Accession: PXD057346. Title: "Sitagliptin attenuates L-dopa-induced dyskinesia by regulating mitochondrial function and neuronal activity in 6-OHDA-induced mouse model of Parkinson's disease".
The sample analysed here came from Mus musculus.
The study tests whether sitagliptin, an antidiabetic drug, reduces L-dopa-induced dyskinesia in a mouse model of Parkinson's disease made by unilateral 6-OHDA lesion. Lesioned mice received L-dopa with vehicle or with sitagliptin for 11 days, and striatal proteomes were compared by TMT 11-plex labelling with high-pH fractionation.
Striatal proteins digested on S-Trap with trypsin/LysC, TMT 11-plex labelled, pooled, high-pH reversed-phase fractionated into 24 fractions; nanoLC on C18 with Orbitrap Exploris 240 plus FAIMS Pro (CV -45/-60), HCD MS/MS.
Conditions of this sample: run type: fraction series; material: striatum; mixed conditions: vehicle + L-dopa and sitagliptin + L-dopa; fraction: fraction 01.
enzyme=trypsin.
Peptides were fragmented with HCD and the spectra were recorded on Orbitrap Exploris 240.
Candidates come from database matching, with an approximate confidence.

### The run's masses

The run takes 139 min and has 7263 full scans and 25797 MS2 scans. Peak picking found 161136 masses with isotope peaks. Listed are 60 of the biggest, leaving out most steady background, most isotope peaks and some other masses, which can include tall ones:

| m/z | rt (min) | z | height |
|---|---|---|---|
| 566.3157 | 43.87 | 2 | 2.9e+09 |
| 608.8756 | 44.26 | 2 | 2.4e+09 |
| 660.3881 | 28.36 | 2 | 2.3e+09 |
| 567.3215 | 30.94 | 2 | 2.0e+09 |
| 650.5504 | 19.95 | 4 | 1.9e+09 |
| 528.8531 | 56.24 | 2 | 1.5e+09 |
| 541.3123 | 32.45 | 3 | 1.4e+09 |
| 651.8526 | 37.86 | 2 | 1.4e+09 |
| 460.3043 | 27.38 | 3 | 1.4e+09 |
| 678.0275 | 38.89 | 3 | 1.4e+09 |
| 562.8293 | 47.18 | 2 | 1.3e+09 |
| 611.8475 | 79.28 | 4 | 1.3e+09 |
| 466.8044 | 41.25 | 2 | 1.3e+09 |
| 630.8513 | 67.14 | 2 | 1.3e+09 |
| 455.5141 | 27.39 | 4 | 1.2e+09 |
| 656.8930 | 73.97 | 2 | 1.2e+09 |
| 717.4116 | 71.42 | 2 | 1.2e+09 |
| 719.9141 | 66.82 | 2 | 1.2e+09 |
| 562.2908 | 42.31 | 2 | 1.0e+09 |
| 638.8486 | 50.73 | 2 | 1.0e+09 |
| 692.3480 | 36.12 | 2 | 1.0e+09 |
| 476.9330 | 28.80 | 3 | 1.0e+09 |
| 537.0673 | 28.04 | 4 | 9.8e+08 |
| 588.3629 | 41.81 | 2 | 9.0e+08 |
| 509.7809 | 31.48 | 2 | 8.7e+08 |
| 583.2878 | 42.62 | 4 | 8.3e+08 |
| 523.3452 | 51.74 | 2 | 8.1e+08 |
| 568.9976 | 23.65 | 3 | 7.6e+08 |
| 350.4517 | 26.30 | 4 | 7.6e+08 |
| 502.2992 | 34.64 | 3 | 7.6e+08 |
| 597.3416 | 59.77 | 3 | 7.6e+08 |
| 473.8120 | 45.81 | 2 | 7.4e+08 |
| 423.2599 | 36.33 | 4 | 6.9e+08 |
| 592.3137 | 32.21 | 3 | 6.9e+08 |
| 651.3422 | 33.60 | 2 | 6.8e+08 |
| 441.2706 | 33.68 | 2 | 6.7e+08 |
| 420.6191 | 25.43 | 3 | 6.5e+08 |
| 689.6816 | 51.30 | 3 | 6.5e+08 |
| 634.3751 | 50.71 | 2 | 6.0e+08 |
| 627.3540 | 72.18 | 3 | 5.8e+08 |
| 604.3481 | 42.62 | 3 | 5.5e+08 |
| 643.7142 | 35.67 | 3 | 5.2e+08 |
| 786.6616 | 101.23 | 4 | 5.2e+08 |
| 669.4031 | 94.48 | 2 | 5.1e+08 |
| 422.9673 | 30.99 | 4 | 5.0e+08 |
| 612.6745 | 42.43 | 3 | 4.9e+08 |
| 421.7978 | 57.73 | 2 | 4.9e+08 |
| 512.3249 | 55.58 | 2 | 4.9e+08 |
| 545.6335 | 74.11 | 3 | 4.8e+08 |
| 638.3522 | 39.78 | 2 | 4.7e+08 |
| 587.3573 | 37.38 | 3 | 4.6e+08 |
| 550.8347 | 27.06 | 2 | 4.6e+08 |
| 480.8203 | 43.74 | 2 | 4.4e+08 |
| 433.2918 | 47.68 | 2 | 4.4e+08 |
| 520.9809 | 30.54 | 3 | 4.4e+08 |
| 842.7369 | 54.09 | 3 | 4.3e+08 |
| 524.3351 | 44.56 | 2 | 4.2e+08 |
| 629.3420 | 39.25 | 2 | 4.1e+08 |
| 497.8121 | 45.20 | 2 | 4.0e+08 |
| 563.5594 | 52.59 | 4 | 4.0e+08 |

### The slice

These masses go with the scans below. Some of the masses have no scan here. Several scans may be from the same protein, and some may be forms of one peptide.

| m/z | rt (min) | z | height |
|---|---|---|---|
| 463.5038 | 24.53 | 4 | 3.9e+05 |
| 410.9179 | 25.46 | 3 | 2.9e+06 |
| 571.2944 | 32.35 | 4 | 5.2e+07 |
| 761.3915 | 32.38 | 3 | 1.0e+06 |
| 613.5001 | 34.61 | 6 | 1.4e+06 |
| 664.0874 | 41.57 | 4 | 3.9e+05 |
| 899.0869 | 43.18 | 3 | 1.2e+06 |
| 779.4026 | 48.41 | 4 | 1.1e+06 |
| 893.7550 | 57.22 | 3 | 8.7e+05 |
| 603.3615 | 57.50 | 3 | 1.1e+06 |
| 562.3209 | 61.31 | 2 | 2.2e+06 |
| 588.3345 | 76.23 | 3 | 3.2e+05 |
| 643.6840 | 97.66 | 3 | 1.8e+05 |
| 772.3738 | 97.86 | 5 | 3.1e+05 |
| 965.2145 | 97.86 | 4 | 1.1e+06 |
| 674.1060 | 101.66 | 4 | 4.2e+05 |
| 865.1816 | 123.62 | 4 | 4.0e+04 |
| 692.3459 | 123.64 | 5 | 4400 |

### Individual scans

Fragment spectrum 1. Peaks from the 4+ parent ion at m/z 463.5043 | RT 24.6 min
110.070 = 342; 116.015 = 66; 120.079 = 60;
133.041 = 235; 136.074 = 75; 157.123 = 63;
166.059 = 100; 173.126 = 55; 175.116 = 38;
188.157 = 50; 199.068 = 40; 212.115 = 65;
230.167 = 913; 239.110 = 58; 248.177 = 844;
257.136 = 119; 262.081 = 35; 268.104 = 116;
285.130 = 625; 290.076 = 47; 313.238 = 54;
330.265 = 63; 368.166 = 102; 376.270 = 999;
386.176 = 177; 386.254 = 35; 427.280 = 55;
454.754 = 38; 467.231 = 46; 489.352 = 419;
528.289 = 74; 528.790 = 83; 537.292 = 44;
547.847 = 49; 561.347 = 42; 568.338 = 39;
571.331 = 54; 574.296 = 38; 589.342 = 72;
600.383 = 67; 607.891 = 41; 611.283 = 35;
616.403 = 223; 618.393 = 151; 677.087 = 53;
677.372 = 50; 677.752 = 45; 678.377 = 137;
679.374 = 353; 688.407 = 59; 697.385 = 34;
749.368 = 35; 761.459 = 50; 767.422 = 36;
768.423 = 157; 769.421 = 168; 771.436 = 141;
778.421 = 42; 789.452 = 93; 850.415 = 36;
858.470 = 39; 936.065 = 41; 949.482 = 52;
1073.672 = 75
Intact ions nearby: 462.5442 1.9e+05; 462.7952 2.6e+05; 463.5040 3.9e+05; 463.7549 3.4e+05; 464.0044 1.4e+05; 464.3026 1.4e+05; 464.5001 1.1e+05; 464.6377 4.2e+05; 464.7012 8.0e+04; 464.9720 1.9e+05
Interpreted peaks: 376.270 [y1 +K[TMT6plex]], 489.352 [y2 +I], 618.393 [y3 +E], 778.421 [y4 +C[Carbamidomethyl]], 568.338 [y5 2+ +K[TMT6plex]], 285.130 [b2 +FH], 386.176 [b3 +T], 537.292 [b8 2+], 600.383 [y3-H2O], 368.166 [b3-H2O], 467.231 [b4-H2O], 611.283 [b6-H2O], 528.289 [b8-H2O 2+], 257.136 [a2], 589.342 [internal-SGSK[TMT6plex]], 110.070 [imm H], 120.079 [imm F], 133.041 [imm C(cam)], 230.167 [tag ion], 528.790 [b8-H2O 2+ isotope]
Ranking: {"FHTVSGSK[TMT6plex]C[Carbamidomethyl]EIK[TMT6plex]": 0.99}
From: Heterogeneous nuclear ribonucleoprotein A/B (Hnrnpab, Q99020)

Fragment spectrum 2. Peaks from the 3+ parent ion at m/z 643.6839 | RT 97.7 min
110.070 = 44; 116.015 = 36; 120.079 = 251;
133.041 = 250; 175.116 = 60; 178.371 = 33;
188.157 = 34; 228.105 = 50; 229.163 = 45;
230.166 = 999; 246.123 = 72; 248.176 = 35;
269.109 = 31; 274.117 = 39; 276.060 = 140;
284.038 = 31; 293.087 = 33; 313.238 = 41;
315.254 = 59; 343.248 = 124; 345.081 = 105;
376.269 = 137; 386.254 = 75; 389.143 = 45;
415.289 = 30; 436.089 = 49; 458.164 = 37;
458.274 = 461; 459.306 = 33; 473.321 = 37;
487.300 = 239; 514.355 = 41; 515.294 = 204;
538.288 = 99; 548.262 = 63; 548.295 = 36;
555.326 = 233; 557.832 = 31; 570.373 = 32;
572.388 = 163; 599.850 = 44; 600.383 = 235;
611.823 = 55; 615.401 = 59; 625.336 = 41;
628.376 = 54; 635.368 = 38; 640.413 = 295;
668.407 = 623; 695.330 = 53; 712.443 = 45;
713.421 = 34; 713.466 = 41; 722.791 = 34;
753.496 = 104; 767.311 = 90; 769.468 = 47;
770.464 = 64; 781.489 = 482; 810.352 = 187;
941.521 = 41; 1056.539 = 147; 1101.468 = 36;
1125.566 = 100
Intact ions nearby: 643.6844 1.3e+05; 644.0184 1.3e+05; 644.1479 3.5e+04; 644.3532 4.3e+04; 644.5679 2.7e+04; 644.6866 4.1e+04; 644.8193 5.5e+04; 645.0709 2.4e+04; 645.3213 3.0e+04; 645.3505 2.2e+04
Interpreted peaks: 376.269 [y1 +K[TMT6plex]], 487.300 [y2 +E[Dehydrated]], 600.383 [y3 +L], 713.466 [y4 +I], 343.248 [b1 +[TMT6plex]-L], 458.274 [b2 +D], 555.326 [b3 +P], 668.407 [b4 +I], 781.489 [b5 +L], 941.521 [b6 +C[Carbamidomethyl]], 1056.539 [b7 +D], 315.254 [a1], 640.413 [a4], 753.496 [a5], 389.143 [internal-LC[Carbamidomethyl]D], 436.089 [internal-C[Carbamidomethyl]DC[Carbamidomethyl]], 133.041 [imm C(cam)], 230.166 [tag ion]
Ranking: {"[TMT6plex]-LDPILC[Carbamidomethyl]DC[Carbamidomethyl]ILE[Dehydrated]K[TMT6plex]": 0.90}
From: Eukaryotic translation initiation factor 2D (Eif2d, Q61211)

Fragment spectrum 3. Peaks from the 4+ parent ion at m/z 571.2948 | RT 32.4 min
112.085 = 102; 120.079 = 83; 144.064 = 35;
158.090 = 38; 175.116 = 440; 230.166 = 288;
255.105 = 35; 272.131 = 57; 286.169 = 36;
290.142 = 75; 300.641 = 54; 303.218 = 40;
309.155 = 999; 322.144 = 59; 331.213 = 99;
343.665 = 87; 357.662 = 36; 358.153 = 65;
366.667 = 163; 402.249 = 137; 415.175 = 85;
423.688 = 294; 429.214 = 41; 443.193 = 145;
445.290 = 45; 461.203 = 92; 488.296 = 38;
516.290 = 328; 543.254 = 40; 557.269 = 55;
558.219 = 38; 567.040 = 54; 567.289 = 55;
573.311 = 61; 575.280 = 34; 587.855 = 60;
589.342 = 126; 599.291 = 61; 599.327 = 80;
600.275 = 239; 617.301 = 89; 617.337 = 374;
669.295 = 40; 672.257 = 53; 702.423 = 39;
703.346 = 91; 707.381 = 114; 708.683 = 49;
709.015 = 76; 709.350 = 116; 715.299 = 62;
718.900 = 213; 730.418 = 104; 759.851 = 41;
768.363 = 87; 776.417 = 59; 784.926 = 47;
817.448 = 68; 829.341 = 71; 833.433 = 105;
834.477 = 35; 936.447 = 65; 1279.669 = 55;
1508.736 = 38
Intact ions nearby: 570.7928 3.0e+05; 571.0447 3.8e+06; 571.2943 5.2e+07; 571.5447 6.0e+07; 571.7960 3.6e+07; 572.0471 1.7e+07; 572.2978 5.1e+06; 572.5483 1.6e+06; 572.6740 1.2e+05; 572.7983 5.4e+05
Interpreted peaks: 175.116 [y1 +R], 290.142 [y2 +D], 617.301 [y5 +GNR], 309.155 [y5 2+], 366.667 [y6 2+ +N[Deamidated]], 423.688 [y7 2+ +N], 331.213 [b1 +[TMT6plex]-T], 402.249 [b2 +A], 516.290 [b3 +N], 617.337 [b4 +T], 730.418 [b5 +I], 817.448 [b6 +S], 587.855 [b7 2+ +K[TMT6plex]], 718.900 [b9 2+ +FD], 833.433 [b11 2+ +NN[Deamidated]], 158.090 [y1-NH3], 272.131 [y2-H2O], 429.214 [y3-NH3], 543.254 [y4-NH3], 599.291 [y5-H2O], 600.275 [y5-NH3], 300.641 [y5-NH3 2+], 715.299 [y6-NH3], 357.662 [y6-H2O 2+], 358.153 [y6-NH3 2+], 829.341 [y7-NH3], 415.175 [y7-NH3 2+], 768.363 [y11-NH3 2+], 599.327 [b4-H2O], 303.218 [a1], 488.296 [a3], 589.342 [a4], 702.423 [a5], 567.040 [parent-NH3 4+], 443.193 [internal-N[Deamidated]GNR], 445.290 [internal-SK[TMT6plex]], 707.381 [internal-SK[TMT6plex]FD], 112.085 [imm R-NH3], 120.079 [imm F], 230.166 [tag ion], 567.289 [parent-NH3 4+ isotope]
Ranking: {"[TMT6plex]-TANTISK[TMT6plex]FDNN[Deamidated]GNRDR": 0.99}
From: Protein kinase C beta type (Prkcb, P68404)

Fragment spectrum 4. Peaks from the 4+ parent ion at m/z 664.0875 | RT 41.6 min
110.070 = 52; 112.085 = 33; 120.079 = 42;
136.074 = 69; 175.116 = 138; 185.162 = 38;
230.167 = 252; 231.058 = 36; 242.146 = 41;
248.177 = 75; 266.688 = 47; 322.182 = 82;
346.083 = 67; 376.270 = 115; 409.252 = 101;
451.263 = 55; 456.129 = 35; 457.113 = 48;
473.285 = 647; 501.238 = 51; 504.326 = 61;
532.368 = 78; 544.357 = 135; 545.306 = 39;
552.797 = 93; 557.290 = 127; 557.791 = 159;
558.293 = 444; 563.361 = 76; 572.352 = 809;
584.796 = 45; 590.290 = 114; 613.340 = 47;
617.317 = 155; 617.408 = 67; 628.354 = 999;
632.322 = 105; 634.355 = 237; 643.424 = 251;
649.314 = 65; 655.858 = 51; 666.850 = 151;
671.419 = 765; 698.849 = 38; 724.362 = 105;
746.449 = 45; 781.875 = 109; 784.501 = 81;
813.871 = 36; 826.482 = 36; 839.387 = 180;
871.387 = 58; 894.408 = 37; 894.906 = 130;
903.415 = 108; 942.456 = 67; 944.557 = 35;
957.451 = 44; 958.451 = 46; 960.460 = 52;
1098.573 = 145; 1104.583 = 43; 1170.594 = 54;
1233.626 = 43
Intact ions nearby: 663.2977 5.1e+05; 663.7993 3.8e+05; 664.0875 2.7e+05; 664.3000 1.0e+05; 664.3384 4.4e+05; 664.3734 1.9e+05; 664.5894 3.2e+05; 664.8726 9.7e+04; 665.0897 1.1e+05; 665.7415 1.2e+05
Interpreted peaks: 175.116 [y1 +R], 532.368 [y2 +K[TMT6plex]], 266.688 [y2 2+], 584.796 [y7 2+], 649.314 [y8 2+ +E], 698.849 [y9 2+ +V], 813.871 [y11 2+ +DD], 871.387 [y12 2+ +D], 473.285 [b2 +K[TMT6plex]D], 572.352 [b3 +V], 671.419 [b4 +V], 784.501 [b5 +I], 944.557 [y6-CH4SO], 1104.583 [y7-CH4SO], 552.797 [y7-CH4SO 2+], 1233.626 [y8-CH4SO], 617.317 [y8-CH4SO 2+], 666.850 [y9-CH4SO 2+], 781.875 [y11-CH4SO 2+], 839.387 [y12-CH4SO 2+], 544.357 [a3], 643.424 [a4], 346.083 [internal-DDD], 112.085 [imm R-NH3], 230.167 [tag ion]
Ranking: {"K[TMT6plex]DVVIQDDDVEC[Carbamidomethyl]TM[Oxidation]VEK[TMT6plex]R": 0.95}
From: Protein kinase C beta type (Prkcb, P68404) (or a close relative)

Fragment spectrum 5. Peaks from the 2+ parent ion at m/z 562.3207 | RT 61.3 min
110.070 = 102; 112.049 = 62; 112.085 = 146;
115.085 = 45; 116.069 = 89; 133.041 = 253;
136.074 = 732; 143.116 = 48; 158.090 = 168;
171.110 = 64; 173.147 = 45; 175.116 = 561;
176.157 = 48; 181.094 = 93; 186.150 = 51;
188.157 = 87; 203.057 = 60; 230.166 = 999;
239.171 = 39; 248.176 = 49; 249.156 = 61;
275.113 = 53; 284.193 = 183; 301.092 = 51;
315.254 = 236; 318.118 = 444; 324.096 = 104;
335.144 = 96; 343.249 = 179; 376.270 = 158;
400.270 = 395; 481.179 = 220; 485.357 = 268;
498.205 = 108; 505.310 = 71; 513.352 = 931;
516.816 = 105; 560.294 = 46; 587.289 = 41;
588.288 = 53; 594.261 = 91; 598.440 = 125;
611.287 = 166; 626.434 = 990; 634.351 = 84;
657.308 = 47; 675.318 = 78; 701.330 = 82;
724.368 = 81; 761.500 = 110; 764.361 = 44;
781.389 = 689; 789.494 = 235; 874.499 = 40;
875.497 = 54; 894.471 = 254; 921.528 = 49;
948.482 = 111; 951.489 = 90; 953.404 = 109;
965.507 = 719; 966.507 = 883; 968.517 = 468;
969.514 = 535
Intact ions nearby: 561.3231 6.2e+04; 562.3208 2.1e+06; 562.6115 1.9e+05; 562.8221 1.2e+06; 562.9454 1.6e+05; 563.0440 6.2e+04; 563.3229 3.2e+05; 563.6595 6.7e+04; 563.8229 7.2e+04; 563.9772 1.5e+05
Interpreted peaks: 175.116 [y1 +R], 335.144 [y2 +C[Carbamidomethyl]], 498.205 [y3 +Y], 611.287 [y4 +L], 724.368 [y5 +I], 781.389 [y6 +G], 343.249 [b1 +[TMT6plex]-I], 400.270 [b2 +G], 513.352 [b3 +I], 626.434 [b4 +L], 789.494 [b5 +Y], 158.090 [y1-NH3], 318.118 [y2-NH3], 481.179 [y3-NH3], 594.261 [y4-NH3], 764.361 [y6-NH3], 315.254 [a1], 485.357 [a3], 598.440 [a4], 761.500 [a5], 143.116 [internal-GI-CO], 171.110 [internal-GI], 284.193 [internal-GIL], 324.096 [internal-YC[Carbamidomethyl]], 112.085 [imm R-NH3], 133.041 [imm C(cam)], 136.074 [imm Y], 230.166 [tag ion]
Ranking: {"[TMT6plex]-IGILYC[Carbamidomethyl]R": 0.99}
From: Signal-induced proliferation-associated 1-like protein 2 (Sipa1l2, Q80TE4)

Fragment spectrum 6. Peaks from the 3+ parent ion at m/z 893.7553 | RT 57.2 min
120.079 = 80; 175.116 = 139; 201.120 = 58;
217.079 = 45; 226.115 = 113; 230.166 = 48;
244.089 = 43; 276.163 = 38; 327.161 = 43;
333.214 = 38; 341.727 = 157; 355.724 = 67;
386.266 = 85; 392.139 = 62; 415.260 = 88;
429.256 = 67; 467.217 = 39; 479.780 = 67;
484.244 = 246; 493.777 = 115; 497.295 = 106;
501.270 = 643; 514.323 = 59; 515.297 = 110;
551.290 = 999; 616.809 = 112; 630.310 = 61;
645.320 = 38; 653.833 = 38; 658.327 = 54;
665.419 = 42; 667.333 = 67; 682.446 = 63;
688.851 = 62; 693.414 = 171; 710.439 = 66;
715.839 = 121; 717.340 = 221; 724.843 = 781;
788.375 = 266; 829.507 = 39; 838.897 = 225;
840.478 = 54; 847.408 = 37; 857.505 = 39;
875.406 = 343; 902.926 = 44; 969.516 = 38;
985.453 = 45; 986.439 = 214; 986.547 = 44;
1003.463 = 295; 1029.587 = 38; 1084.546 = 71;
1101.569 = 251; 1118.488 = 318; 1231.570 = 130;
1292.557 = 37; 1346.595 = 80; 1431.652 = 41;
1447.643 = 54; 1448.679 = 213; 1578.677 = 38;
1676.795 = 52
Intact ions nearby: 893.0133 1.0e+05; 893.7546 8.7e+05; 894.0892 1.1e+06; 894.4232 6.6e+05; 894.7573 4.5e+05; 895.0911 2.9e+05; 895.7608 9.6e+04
Interpreted peaks: 175.116 [y1 +R], 276.163 [y2 +T], 501.270 [y4 +PQ], 630.310 [y5 +E], 717.340 [y6 +S], 788.375 [y7 +A], 875.406 [y8 +S], 1003.463 [y9 +Q], 1118.488 [y10 +D], 1231.570 [y11 +I], 1346.595 [y12 +D], 1447.643 [y13 +T], 1578.677 [y14 +M], 386.266 [b1 +[TMT6plex]-R], 514.323 [b2 +Q], 710.439 [b4 +PV], 355.724 [b4 2+], 857.505 [b5 +F], 429.256 [b5 2+], 986.547 [b6 +E], 493.777 [b6 2+], 1101.569 [b7 +D], 551.290 [b7 2+], 616.809 [b8 2+ +M], 667.333 [b9 2+ +T], 1448.679 [b10 +D], 724.843 [b10 2+], 1676.795 [b12 +ID], 838.897 [b12 2+], 902.926 [b13 2+ +Q], 484.244 [y4-NH3], 985.453 [y9-H2O], 986.439 [y9-NH3], 497.295 [b2-NH3], 693.414 [b4-NH3], 840.478 [b5-NH3], 969.516 [b6-NH3], 1084.546 [b7-NH3], 658.327 [b9-H2O 2+], 1431.652 [b10-NH3], 715.839 [b10-H2O 2+], 682.446 [a4], 829.507 [a5], 217.079 [internal-TD], 226.115 [internal-QP], 244.089 [internal-DQ], 327.161 [internal-PQT], 392.139 [internal-FED], 120.079 [imm F], 230.166 [tag ion]
Ranking: {"[TMT6plex]-RQPVFEDMTDIDQSASEPQTR": 0.99}
From: Interleukin-18 (Il18, P70380)

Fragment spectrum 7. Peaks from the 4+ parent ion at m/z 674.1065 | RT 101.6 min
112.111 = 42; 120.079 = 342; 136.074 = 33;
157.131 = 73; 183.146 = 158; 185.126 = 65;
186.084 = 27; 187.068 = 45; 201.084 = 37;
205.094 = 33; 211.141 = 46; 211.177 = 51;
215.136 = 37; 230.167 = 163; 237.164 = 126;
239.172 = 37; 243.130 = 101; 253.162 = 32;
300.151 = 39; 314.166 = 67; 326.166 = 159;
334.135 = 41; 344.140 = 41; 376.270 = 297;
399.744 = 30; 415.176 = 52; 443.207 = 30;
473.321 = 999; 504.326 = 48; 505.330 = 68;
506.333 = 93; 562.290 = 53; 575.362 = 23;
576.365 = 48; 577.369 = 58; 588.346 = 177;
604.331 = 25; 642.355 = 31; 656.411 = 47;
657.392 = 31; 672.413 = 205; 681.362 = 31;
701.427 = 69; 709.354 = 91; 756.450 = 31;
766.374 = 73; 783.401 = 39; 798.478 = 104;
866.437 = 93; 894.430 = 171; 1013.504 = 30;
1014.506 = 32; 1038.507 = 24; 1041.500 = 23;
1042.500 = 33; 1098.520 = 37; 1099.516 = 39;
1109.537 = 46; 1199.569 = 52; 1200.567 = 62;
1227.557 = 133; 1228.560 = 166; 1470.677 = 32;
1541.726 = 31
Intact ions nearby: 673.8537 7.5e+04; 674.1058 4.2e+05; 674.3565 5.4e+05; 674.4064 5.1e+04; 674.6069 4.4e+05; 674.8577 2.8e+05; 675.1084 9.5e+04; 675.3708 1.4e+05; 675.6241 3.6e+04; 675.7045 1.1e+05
Interpreted peaks: 376.270 [y1 +K[TMT6plex]], 473.321 [y2 +P], 237.164 [y2 2+], 588.346 [y3 +D], 701.427 [y4 +I], 798.478 [y5 +P], 399.744 [y5 2+], 562.290 [b4], 709.354 [b5 +F], 766.374 [b6 +G], 894.430 [b7 +Q], 1041.500 [b8 +F], 1098.520 [b9 +G], 1227.557 [b10 +E], 253.162 [b2-NH3], 681.362 [a5], 866.437 [a7], 1013.504 [a8], 1199.569 [a10], 157.131 [internal-AI-CO], 183.146 [internal-LP-CO], 185.126 [internal-AI], 186.084 [internal-GQ], 187.068 [internal-GE], 201.084 [internal-EA], 205.094 [internal-FG], 211.141 [internal-LP], 215.136 [internal-EI-CO], 243.130 [internal-EI], 300.151 [internal-GEI], 314.166 [internal-IEA], 326.166 [internal-PID], 334.135 [internal-FGE], 443.207 [internal-EIEA], 120.079 [imm F], 136.074 [imm Y], 230.167 [tag ion], 1014.506 [a8 isotope], 1099.516 [b9 isotope], 1200.567 [a10 isotope], 1228.560 [b10 isotope]
Ranking: {"IREYFGQFGEIEAIELPIDPK[TMT6plex]": 0.99}
From: Heterogeneous nuclear ribonucleoprotein A/B (Hnrnpab, Q99020)

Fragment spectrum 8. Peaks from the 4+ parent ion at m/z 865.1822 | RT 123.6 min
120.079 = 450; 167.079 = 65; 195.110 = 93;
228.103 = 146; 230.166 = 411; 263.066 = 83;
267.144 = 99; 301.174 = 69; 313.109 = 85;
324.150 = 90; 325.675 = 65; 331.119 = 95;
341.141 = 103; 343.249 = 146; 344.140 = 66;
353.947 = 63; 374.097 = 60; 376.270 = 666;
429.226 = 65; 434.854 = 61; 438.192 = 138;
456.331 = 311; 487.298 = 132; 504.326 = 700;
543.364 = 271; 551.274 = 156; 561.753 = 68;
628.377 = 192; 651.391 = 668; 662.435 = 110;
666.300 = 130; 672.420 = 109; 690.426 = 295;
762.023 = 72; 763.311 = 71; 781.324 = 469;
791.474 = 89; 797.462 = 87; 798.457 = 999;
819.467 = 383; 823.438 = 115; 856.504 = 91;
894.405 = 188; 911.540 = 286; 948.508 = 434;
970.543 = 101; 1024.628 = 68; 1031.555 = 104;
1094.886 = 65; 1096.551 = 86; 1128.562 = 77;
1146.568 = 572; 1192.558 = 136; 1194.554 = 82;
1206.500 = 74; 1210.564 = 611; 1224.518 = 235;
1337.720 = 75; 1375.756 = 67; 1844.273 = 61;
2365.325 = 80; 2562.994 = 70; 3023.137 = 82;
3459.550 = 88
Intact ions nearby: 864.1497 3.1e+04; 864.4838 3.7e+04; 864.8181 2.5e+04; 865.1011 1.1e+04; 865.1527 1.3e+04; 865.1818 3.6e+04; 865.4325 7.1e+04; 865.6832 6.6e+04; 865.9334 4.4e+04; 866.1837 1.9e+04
Interpreted peaks: 376.270 [y1 +K[TMT6plex]], 504.326 [y2 +Q], 651.391 [y3 +F], 798.457 [y4 +F], 911.540 [y5 +I], 1024.628 [y6 +L], 343.249 [b1 +[TMT6plex]-I], 456.331 [b2 +I], 543.364 [b3 +S], 690.426 [b4 +F], 819.467 [b5 +E], 948.508 [b6 +E], 1210.564 [b8 +M[Oxidation]D], 487.298 [y2-NH3], 1337.720 [y9-NH3], 672.420 [b4-H2O], 1146.568 [b8-CH4SO], 1192.558 [b8-H2O], 662.435 [a4], 791.474 [a5], 195.110 [internal-PP], 263.066 [internal-M[Oxidation]D], 313.109 [internal-QSD-H2O], 324.150 [internal-PPE], 331.119 [internal-QSD], 341.141 [internal-PEN], 344.140 [internal-IDD], 429.226 [internal-SDLI], 438.192 [internal-PPEN], 551.274 [internal-PPENI], 666.300 [internal-PPENID], 120.079 [imm F], 230.166 [tag ion]
Ranking: {"[TMT6plex]-IISFEEM[Oxidation]DPPENIDDIQSDLIFFQK[TMT6plex]": 0.99}
From: Interleukin-18 (Il18, P70380)

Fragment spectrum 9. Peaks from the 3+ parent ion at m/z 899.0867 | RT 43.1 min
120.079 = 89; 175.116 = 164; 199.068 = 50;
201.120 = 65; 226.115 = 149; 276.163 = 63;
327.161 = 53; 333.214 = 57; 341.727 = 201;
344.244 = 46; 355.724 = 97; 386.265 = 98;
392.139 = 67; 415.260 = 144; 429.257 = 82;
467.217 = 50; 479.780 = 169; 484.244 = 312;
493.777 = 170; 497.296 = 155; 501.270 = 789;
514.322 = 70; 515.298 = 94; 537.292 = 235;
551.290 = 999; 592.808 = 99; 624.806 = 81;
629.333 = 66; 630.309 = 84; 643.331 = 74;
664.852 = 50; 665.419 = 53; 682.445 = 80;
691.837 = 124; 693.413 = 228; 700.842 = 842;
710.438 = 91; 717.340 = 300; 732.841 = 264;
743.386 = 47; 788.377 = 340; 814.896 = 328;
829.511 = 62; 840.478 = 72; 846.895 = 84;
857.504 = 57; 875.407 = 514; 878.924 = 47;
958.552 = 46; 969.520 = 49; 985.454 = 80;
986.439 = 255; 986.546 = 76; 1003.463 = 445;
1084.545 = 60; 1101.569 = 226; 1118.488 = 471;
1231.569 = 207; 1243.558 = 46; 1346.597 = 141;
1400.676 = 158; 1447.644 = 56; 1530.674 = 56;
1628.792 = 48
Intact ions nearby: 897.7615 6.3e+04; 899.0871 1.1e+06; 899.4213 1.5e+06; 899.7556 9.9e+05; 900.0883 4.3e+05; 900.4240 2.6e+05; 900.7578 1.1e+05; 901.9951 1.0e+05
Relative to scan 6, this peptide measures about 15.99 Da heavier. Shared peaks include scan 6's y6, y7, y8, y9, y10, y11, y12 and y13. Moved by the same mass, divided by the ion's charge: that scan's b8 2+ to 624.806, b10 2+ to 732.841, b12 2+ to 846.895.
Interpreted peaks: 175.116 [y1 +R], 276.163 [y2 +T], 501.270 [y4 +PQ], 630.309 [y5 +E], 717.340 [y6 +S], 788.377 [y7 +A], 875.407 [y8 +S], 1003.463 [y9 +Q], 1118.488 [y10 +D], 1231.569 [y11 +I], 1346.597 [y12 +D], 1447.644 [y13 +T], 386.265 [b1 +[TMT6plex]-R], 514.322 [b2 +Q], 710.438 [b4 +PV], 355.724 [b4 2+], 857.504 [b5 +F], 429.257 [b5 2+], 986.546 [b6 +E], 493.777 [b6 2+], 1101.569 [b7 +D], 551.290 [b7 2+], 624.806 [b8 2+ +M[Oxidation]], 732.841 [b10 2+ +TD], 846.895 [b12 2+ +ID], 484.244 [y4-NH3], 985.454 [y9-H2O], 986.439 [y9-NH3], 1530.674 [y14-CH4SO], 497.296 [b2-NH3], 693.413 [b4-NH3], 840.478 [b5-NH3], 969.520 [b6-NH3], 1084.545 [b7-NH3], 1400.676 [b10-CH4SO], 1628.792 [b12-CH4SO], 682.445 [a4], 829.511 [a5], 958.552 [a6], 226.115 [internal-QP], 327.161 [internal-PQT], 392.139 [internal-FED], 120.079 [imm F]
Ranking: {"[TMT6plex]-RQPVFEDM[Oxidation]TDIDQSASEPQTR": 0.99}
From: Interleukin-18 (Il18, P70380)

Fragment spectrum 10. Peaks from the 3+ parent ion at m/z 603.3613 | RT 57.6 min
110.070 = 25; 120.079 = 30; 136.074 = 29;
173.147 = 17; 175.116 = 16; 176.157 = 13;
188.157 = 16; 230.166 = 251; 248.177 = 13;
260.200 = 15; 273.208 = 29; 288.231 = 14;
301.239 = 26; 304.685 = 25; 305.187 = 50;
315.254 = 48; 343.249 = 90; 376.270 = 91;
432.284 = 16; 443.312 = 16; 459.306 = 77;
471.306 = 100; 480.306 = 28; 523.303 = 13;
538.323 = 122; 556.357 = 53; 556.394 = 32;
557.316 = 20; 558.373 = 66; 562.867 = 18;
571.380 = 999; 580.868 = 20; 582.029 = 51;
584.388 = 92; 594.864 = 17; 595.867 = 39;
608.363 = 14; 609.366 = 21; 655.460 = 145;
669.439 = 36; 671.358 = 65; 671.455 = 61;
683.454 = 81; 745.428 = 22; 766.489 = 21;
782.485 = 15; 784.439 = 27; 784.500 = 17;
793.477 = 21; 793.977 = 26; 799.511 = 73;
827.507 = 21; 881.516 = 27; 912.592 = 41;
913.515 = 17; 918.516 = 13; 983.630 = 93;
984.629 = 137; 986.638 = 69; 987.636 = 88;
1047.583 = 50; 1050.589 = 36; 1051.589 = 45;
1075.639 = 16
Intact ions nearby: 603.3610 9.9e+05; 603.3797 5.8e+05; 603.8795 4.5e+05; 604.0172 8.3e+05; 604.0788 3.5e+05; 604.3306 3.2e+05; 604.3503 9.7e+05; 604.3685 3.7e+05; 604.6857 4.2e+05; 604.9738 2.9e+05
Interpreted peaks: 376.270 [y1 +K[TMT6plex]], 523.303 [y2 +M[Oxidation]], 343.249 [b1 +[TMT6plex]-L], 432.284 [b3 2+ +YK[TMT6plex]], 1075.639 [b5 +PD], 538.323 [b5 2+], 594.864 [b6 2+ +I], 459.306 [y2-CH4SO], 556.357 [y3-CH4SO], 669.439 [y4-CH4SO], 881.516 [y6-CH4SO], 315.254 [a1], 582.029 [parent-CH4SO 3+], 136.074 [imm Y], 230.166 [tag ion]
Ranking: {"[TMT6plex]-LYK[TMT6plex]PDIPM[Oxidation]K[TMT6plex]": 0.90}
From: Protein diaphanous homolog 2 (Diaph2, O70566)

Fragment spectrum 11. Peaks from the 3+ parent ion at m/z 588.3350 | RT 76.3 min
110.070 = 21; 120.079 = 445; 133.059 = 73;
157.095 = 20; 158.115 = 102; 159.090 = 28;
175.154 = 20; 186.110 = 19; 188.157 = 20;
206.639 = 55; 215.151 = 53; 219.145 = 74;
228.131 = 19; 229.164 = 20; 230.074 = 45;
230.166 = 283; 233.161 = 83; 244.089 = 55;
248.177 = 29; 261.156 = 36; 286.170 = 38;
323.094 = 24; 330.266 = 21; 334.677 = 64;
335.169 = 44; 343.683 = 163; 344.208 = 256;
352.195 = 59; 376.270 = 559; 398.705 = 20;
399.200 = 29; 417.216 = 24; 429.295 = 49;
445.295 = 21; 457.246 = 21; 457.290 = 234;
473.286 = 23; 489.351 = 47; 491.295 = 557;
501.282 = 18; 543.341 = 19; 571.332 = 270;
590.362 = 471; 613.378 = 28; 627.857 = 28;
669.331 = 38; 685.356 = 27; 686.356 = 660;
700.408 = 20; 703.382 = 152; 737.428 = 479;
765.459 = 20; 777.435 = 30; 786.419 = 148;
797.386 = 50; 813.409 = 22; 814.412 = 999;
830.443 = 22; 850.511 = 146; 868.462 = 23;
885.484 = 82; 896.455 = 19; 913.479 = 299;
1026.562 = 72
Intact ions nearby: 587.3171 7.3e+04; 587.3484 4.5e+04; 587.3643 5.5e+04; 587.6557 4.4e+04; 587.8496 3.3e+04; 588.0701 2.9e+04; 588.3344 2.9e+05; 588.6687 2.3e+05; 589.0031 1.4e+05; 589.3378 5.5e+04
Interpreted peaks: 376.270 [y1 +K[TMT6plex]], 491.295 [y2 +D], 590.362 [y3 +V], 737.428 [y4 +F], 850.511 [y5 +L], 344.208 [b1 +[TMT6plex]-N], 457.290 [b2 +I], 571.332 [b3 +N], 686.356 [b4 +D], 814.412 [b5 +Q], 913.479 [b6 +V], 1026.562 [b7 +L], 473.286 [y2-H2O], 669.331 [b4-NH3], 797.386 [b5-NH3], 896.455 [b6-NH3], 429.295 [a2], 543.341 [a3], 786.419 [a5], 885.484 [a6], 228.131 [internal-IN], 230.074 [internal-ND], 233.161 [internal-LF-CO], 244.089 [internal-DQ], 261.156 [internal-LF], 120.079 [imm F], 230.166 [tag ion]
Ranking: {"[TMT6plex]-NINDQVLFVDK[TMT6plex]": 0.99}
From: Interleukin-18 (Il18, P70380)

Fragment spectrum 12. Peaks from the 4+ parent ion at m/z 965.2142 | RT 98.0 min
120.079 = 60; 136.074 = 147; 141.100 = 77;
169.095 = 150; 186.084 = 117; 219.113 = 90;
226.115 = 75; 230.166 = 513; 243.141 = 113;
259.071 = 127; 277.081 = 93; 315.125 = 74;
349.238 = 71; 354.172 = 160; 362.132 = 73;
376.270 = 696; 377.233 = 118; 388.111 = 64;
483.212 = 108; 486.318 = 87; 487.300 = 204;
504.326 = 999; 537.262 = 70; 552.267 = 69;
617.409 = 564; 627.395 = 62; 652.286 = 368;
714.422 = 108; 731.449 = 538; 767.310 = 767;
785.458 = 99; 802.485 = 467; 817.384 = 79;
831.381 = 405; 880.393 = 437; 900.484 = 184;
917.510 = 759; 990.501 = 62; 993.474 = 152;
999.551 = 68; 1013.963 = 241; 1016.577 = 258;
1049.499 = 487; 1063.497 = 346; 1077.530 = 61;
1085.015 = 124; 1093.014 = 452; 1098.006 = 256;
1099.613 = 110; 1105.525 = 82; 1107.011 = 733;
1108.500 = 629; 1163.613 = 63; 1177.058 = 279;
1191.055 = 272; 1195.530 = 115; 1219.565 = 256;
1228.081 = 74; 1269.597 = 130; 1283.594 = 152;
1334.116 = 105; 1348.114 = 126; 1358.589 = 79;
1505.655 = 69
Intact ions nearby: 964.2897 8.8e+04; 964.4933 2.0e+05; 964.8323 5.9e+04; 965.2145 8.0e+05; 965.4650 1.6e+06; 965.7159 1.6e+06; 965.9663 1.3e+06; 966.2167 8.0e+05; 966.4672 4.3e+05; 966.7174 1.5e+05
Interpreted peaks: 376.270 [y1 +K[TMT6plex]], 504.326 [y2 +Q], 617.409 [y3 +L], 731.449 [y4 +N], 802.485 [y5 +A], 917.510 [y6 +D], 1016.577 [y7 +V], 1163.613 [y8 +M[Oxidation]], 377.233 [b1 +[TMT6plex]-F], 537.262 [b2 +C[Carbamidomethyl]], 652.286 [b3 +D], 767.310 [b4 +D], 880.393 [b5 +I], 993.474 [b6 +L], 1108.500 [b7 +D], 1195.530 [b8 +S], 1358.589 [b9 +Y], 1505.655 [b10 +F], 831.381 [b11 2+ +R], 1013.963 [b16 2+], 1063.497 [b17 2+ +V], 1107.011 [b18 2+ +S], 1191.055 [b20 2+ +PA], 1219.565 [b21 2+ +G], 1283.594 [b22 2+ +Q], 1348.114 [b23 2+ +E], 486.318 [y2-H2O], 487.300 [y2-NH3], 714.422 [y4-NH3], 785.458 [y5-NH3], 900.484 [y6-NH3], 999.551 [y7-NH3], 1099.613 [y8-CH4SO], 1098.006 [b18-H2O 2+], 349.238 [a1], 141.100 [internal-PA-CO], 169.095 [internal-PA], 186.084 [internal-GQ], 226.115 [internal-PAG], 259.071 [internal-EM[Oxidation]-H2O], 277.081 [internal-EM[Oxidation]], 315.125 [internal-GQE], 354.172 [internal-PAGQ], 362.132 [internal-M[Oxidation]VD], 483.212 [internal-PAGQE], 120.079 [imm F], 136.074 [imm Y], 230.166 [tag ion]
Ranking: {"[TMT6plex]-FC[Carbamidomethyl]DDILDSYFRPGPGGVSPAGQEM[Oxidation]VDANLQK[TMT6plex]": 0.99}
From: Metaxin (Mtx3, D3YTP3)

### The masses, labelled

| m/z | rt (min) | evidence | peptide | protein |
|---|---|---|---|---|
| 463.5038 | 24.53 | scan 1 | FHTVSGSK[TMT6plex]C[Carbamidomethyl]EIK[TMT6plex] | Hnrnpab |
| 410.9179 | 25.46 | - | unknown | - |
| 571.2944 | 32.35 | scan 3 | [TMT6plex]-TANTISK[TMT6plex]FDNN[Deamidated]GNRDR | Prkcb |
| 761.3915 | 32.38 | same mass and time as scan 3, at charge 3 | [TMT6plex]-TANTISK[TMT6plex]FDNN[Deamidated]GNRDR | Prkcb |
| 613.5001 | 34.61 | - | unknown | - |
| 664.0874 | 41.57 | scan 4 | K[TMT6plex]DVVIQDDDVEC[Carbamidomethyl]TM[Oxidation]VEK[TMT6plex]R | Prkcb (or a close relative) |
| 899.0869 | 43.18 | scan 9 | [TMT6plex]-RQPVFEDM[Oxidation]TDIDQSASEPQTR | Il18 |
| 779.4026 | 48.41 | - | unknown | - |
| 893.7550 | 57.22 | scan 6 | [TMT6plex]-RQPVFEDMTDIDQSASEPQTR | Il18 |
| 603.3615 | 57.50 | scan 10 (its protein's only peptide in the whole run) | [TMT6plex]-LYK[TMT6plex]PDIPM[Oxidation]K[TMT6plex] | Diaph2 (rests on one peptide) |
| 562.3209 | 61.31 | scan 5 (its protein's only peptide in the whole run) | [TMT6plex]-IGILYC[Carbamidomethyl]R | Sipa1l2 (rests on one peptide) |
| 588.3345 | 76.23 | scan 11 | [TMT6plex]-NINDQVLFVDK[TMT6plex] | Il18 |
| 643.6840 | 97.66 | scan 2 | [TMT6plex]-LDPILC[Carbamidomethyl]DC[Carbamidomethyl]ILE[Dehydrated]K[TMT6plex] | Eif2d |
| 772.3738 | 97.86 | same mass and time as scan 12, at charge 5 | [TMT6plex]-FC[Carbamidomethyl]DDILDSYFRPGPGGVSPAGQEM[Oxidation]VDANLQK[TMT6plex] | Mtx3 |
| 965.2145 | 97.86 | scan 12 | [TMT6plex]-FC[Carbamidomethyl]DDILDSYFRPGPGGVSPAGQEM[Oxidation]VDANLQK[TMT6plex] | Mtx3 |
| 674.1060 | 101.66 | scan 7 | IREYFGQFGEIEAIELPIDPK[TMT6plex] | Hnrnpab |
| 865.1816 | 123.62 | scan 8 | [TMT6plex]-IISFEEM[Oxidation]DPPENIDDIQSDLIFFQK[TMT6plex] | Il18 |
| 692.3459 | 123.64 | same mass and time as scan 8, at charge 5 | [TMT6plex]-IISFEEM[Oxidation]DPPENIDDIQSDLIFFQK[TMT6plex] | Il18 |

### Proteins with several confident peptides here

- Scans 1 and 7: 2 peptides of Heterogeneous nuclear ribonucleoprotein A/B (Hnrnpab, Q99020). These scans cover residues 175-195 and 221-232 of its 285 residues.
- Scans 3 and 4: 2 peptides of Protein kinase C beta type (Prkcb, P68404). These scans cover residues 321-336 and 375-392 of its 671 residues. 1 of the peptides could also come from a close relative.
- Scans 6, 8, 9 and 11: 3 peptides of Interleukin-18 (Il18, P70380). These scans cover residues 49-80 and 114-138 of its 192 residues.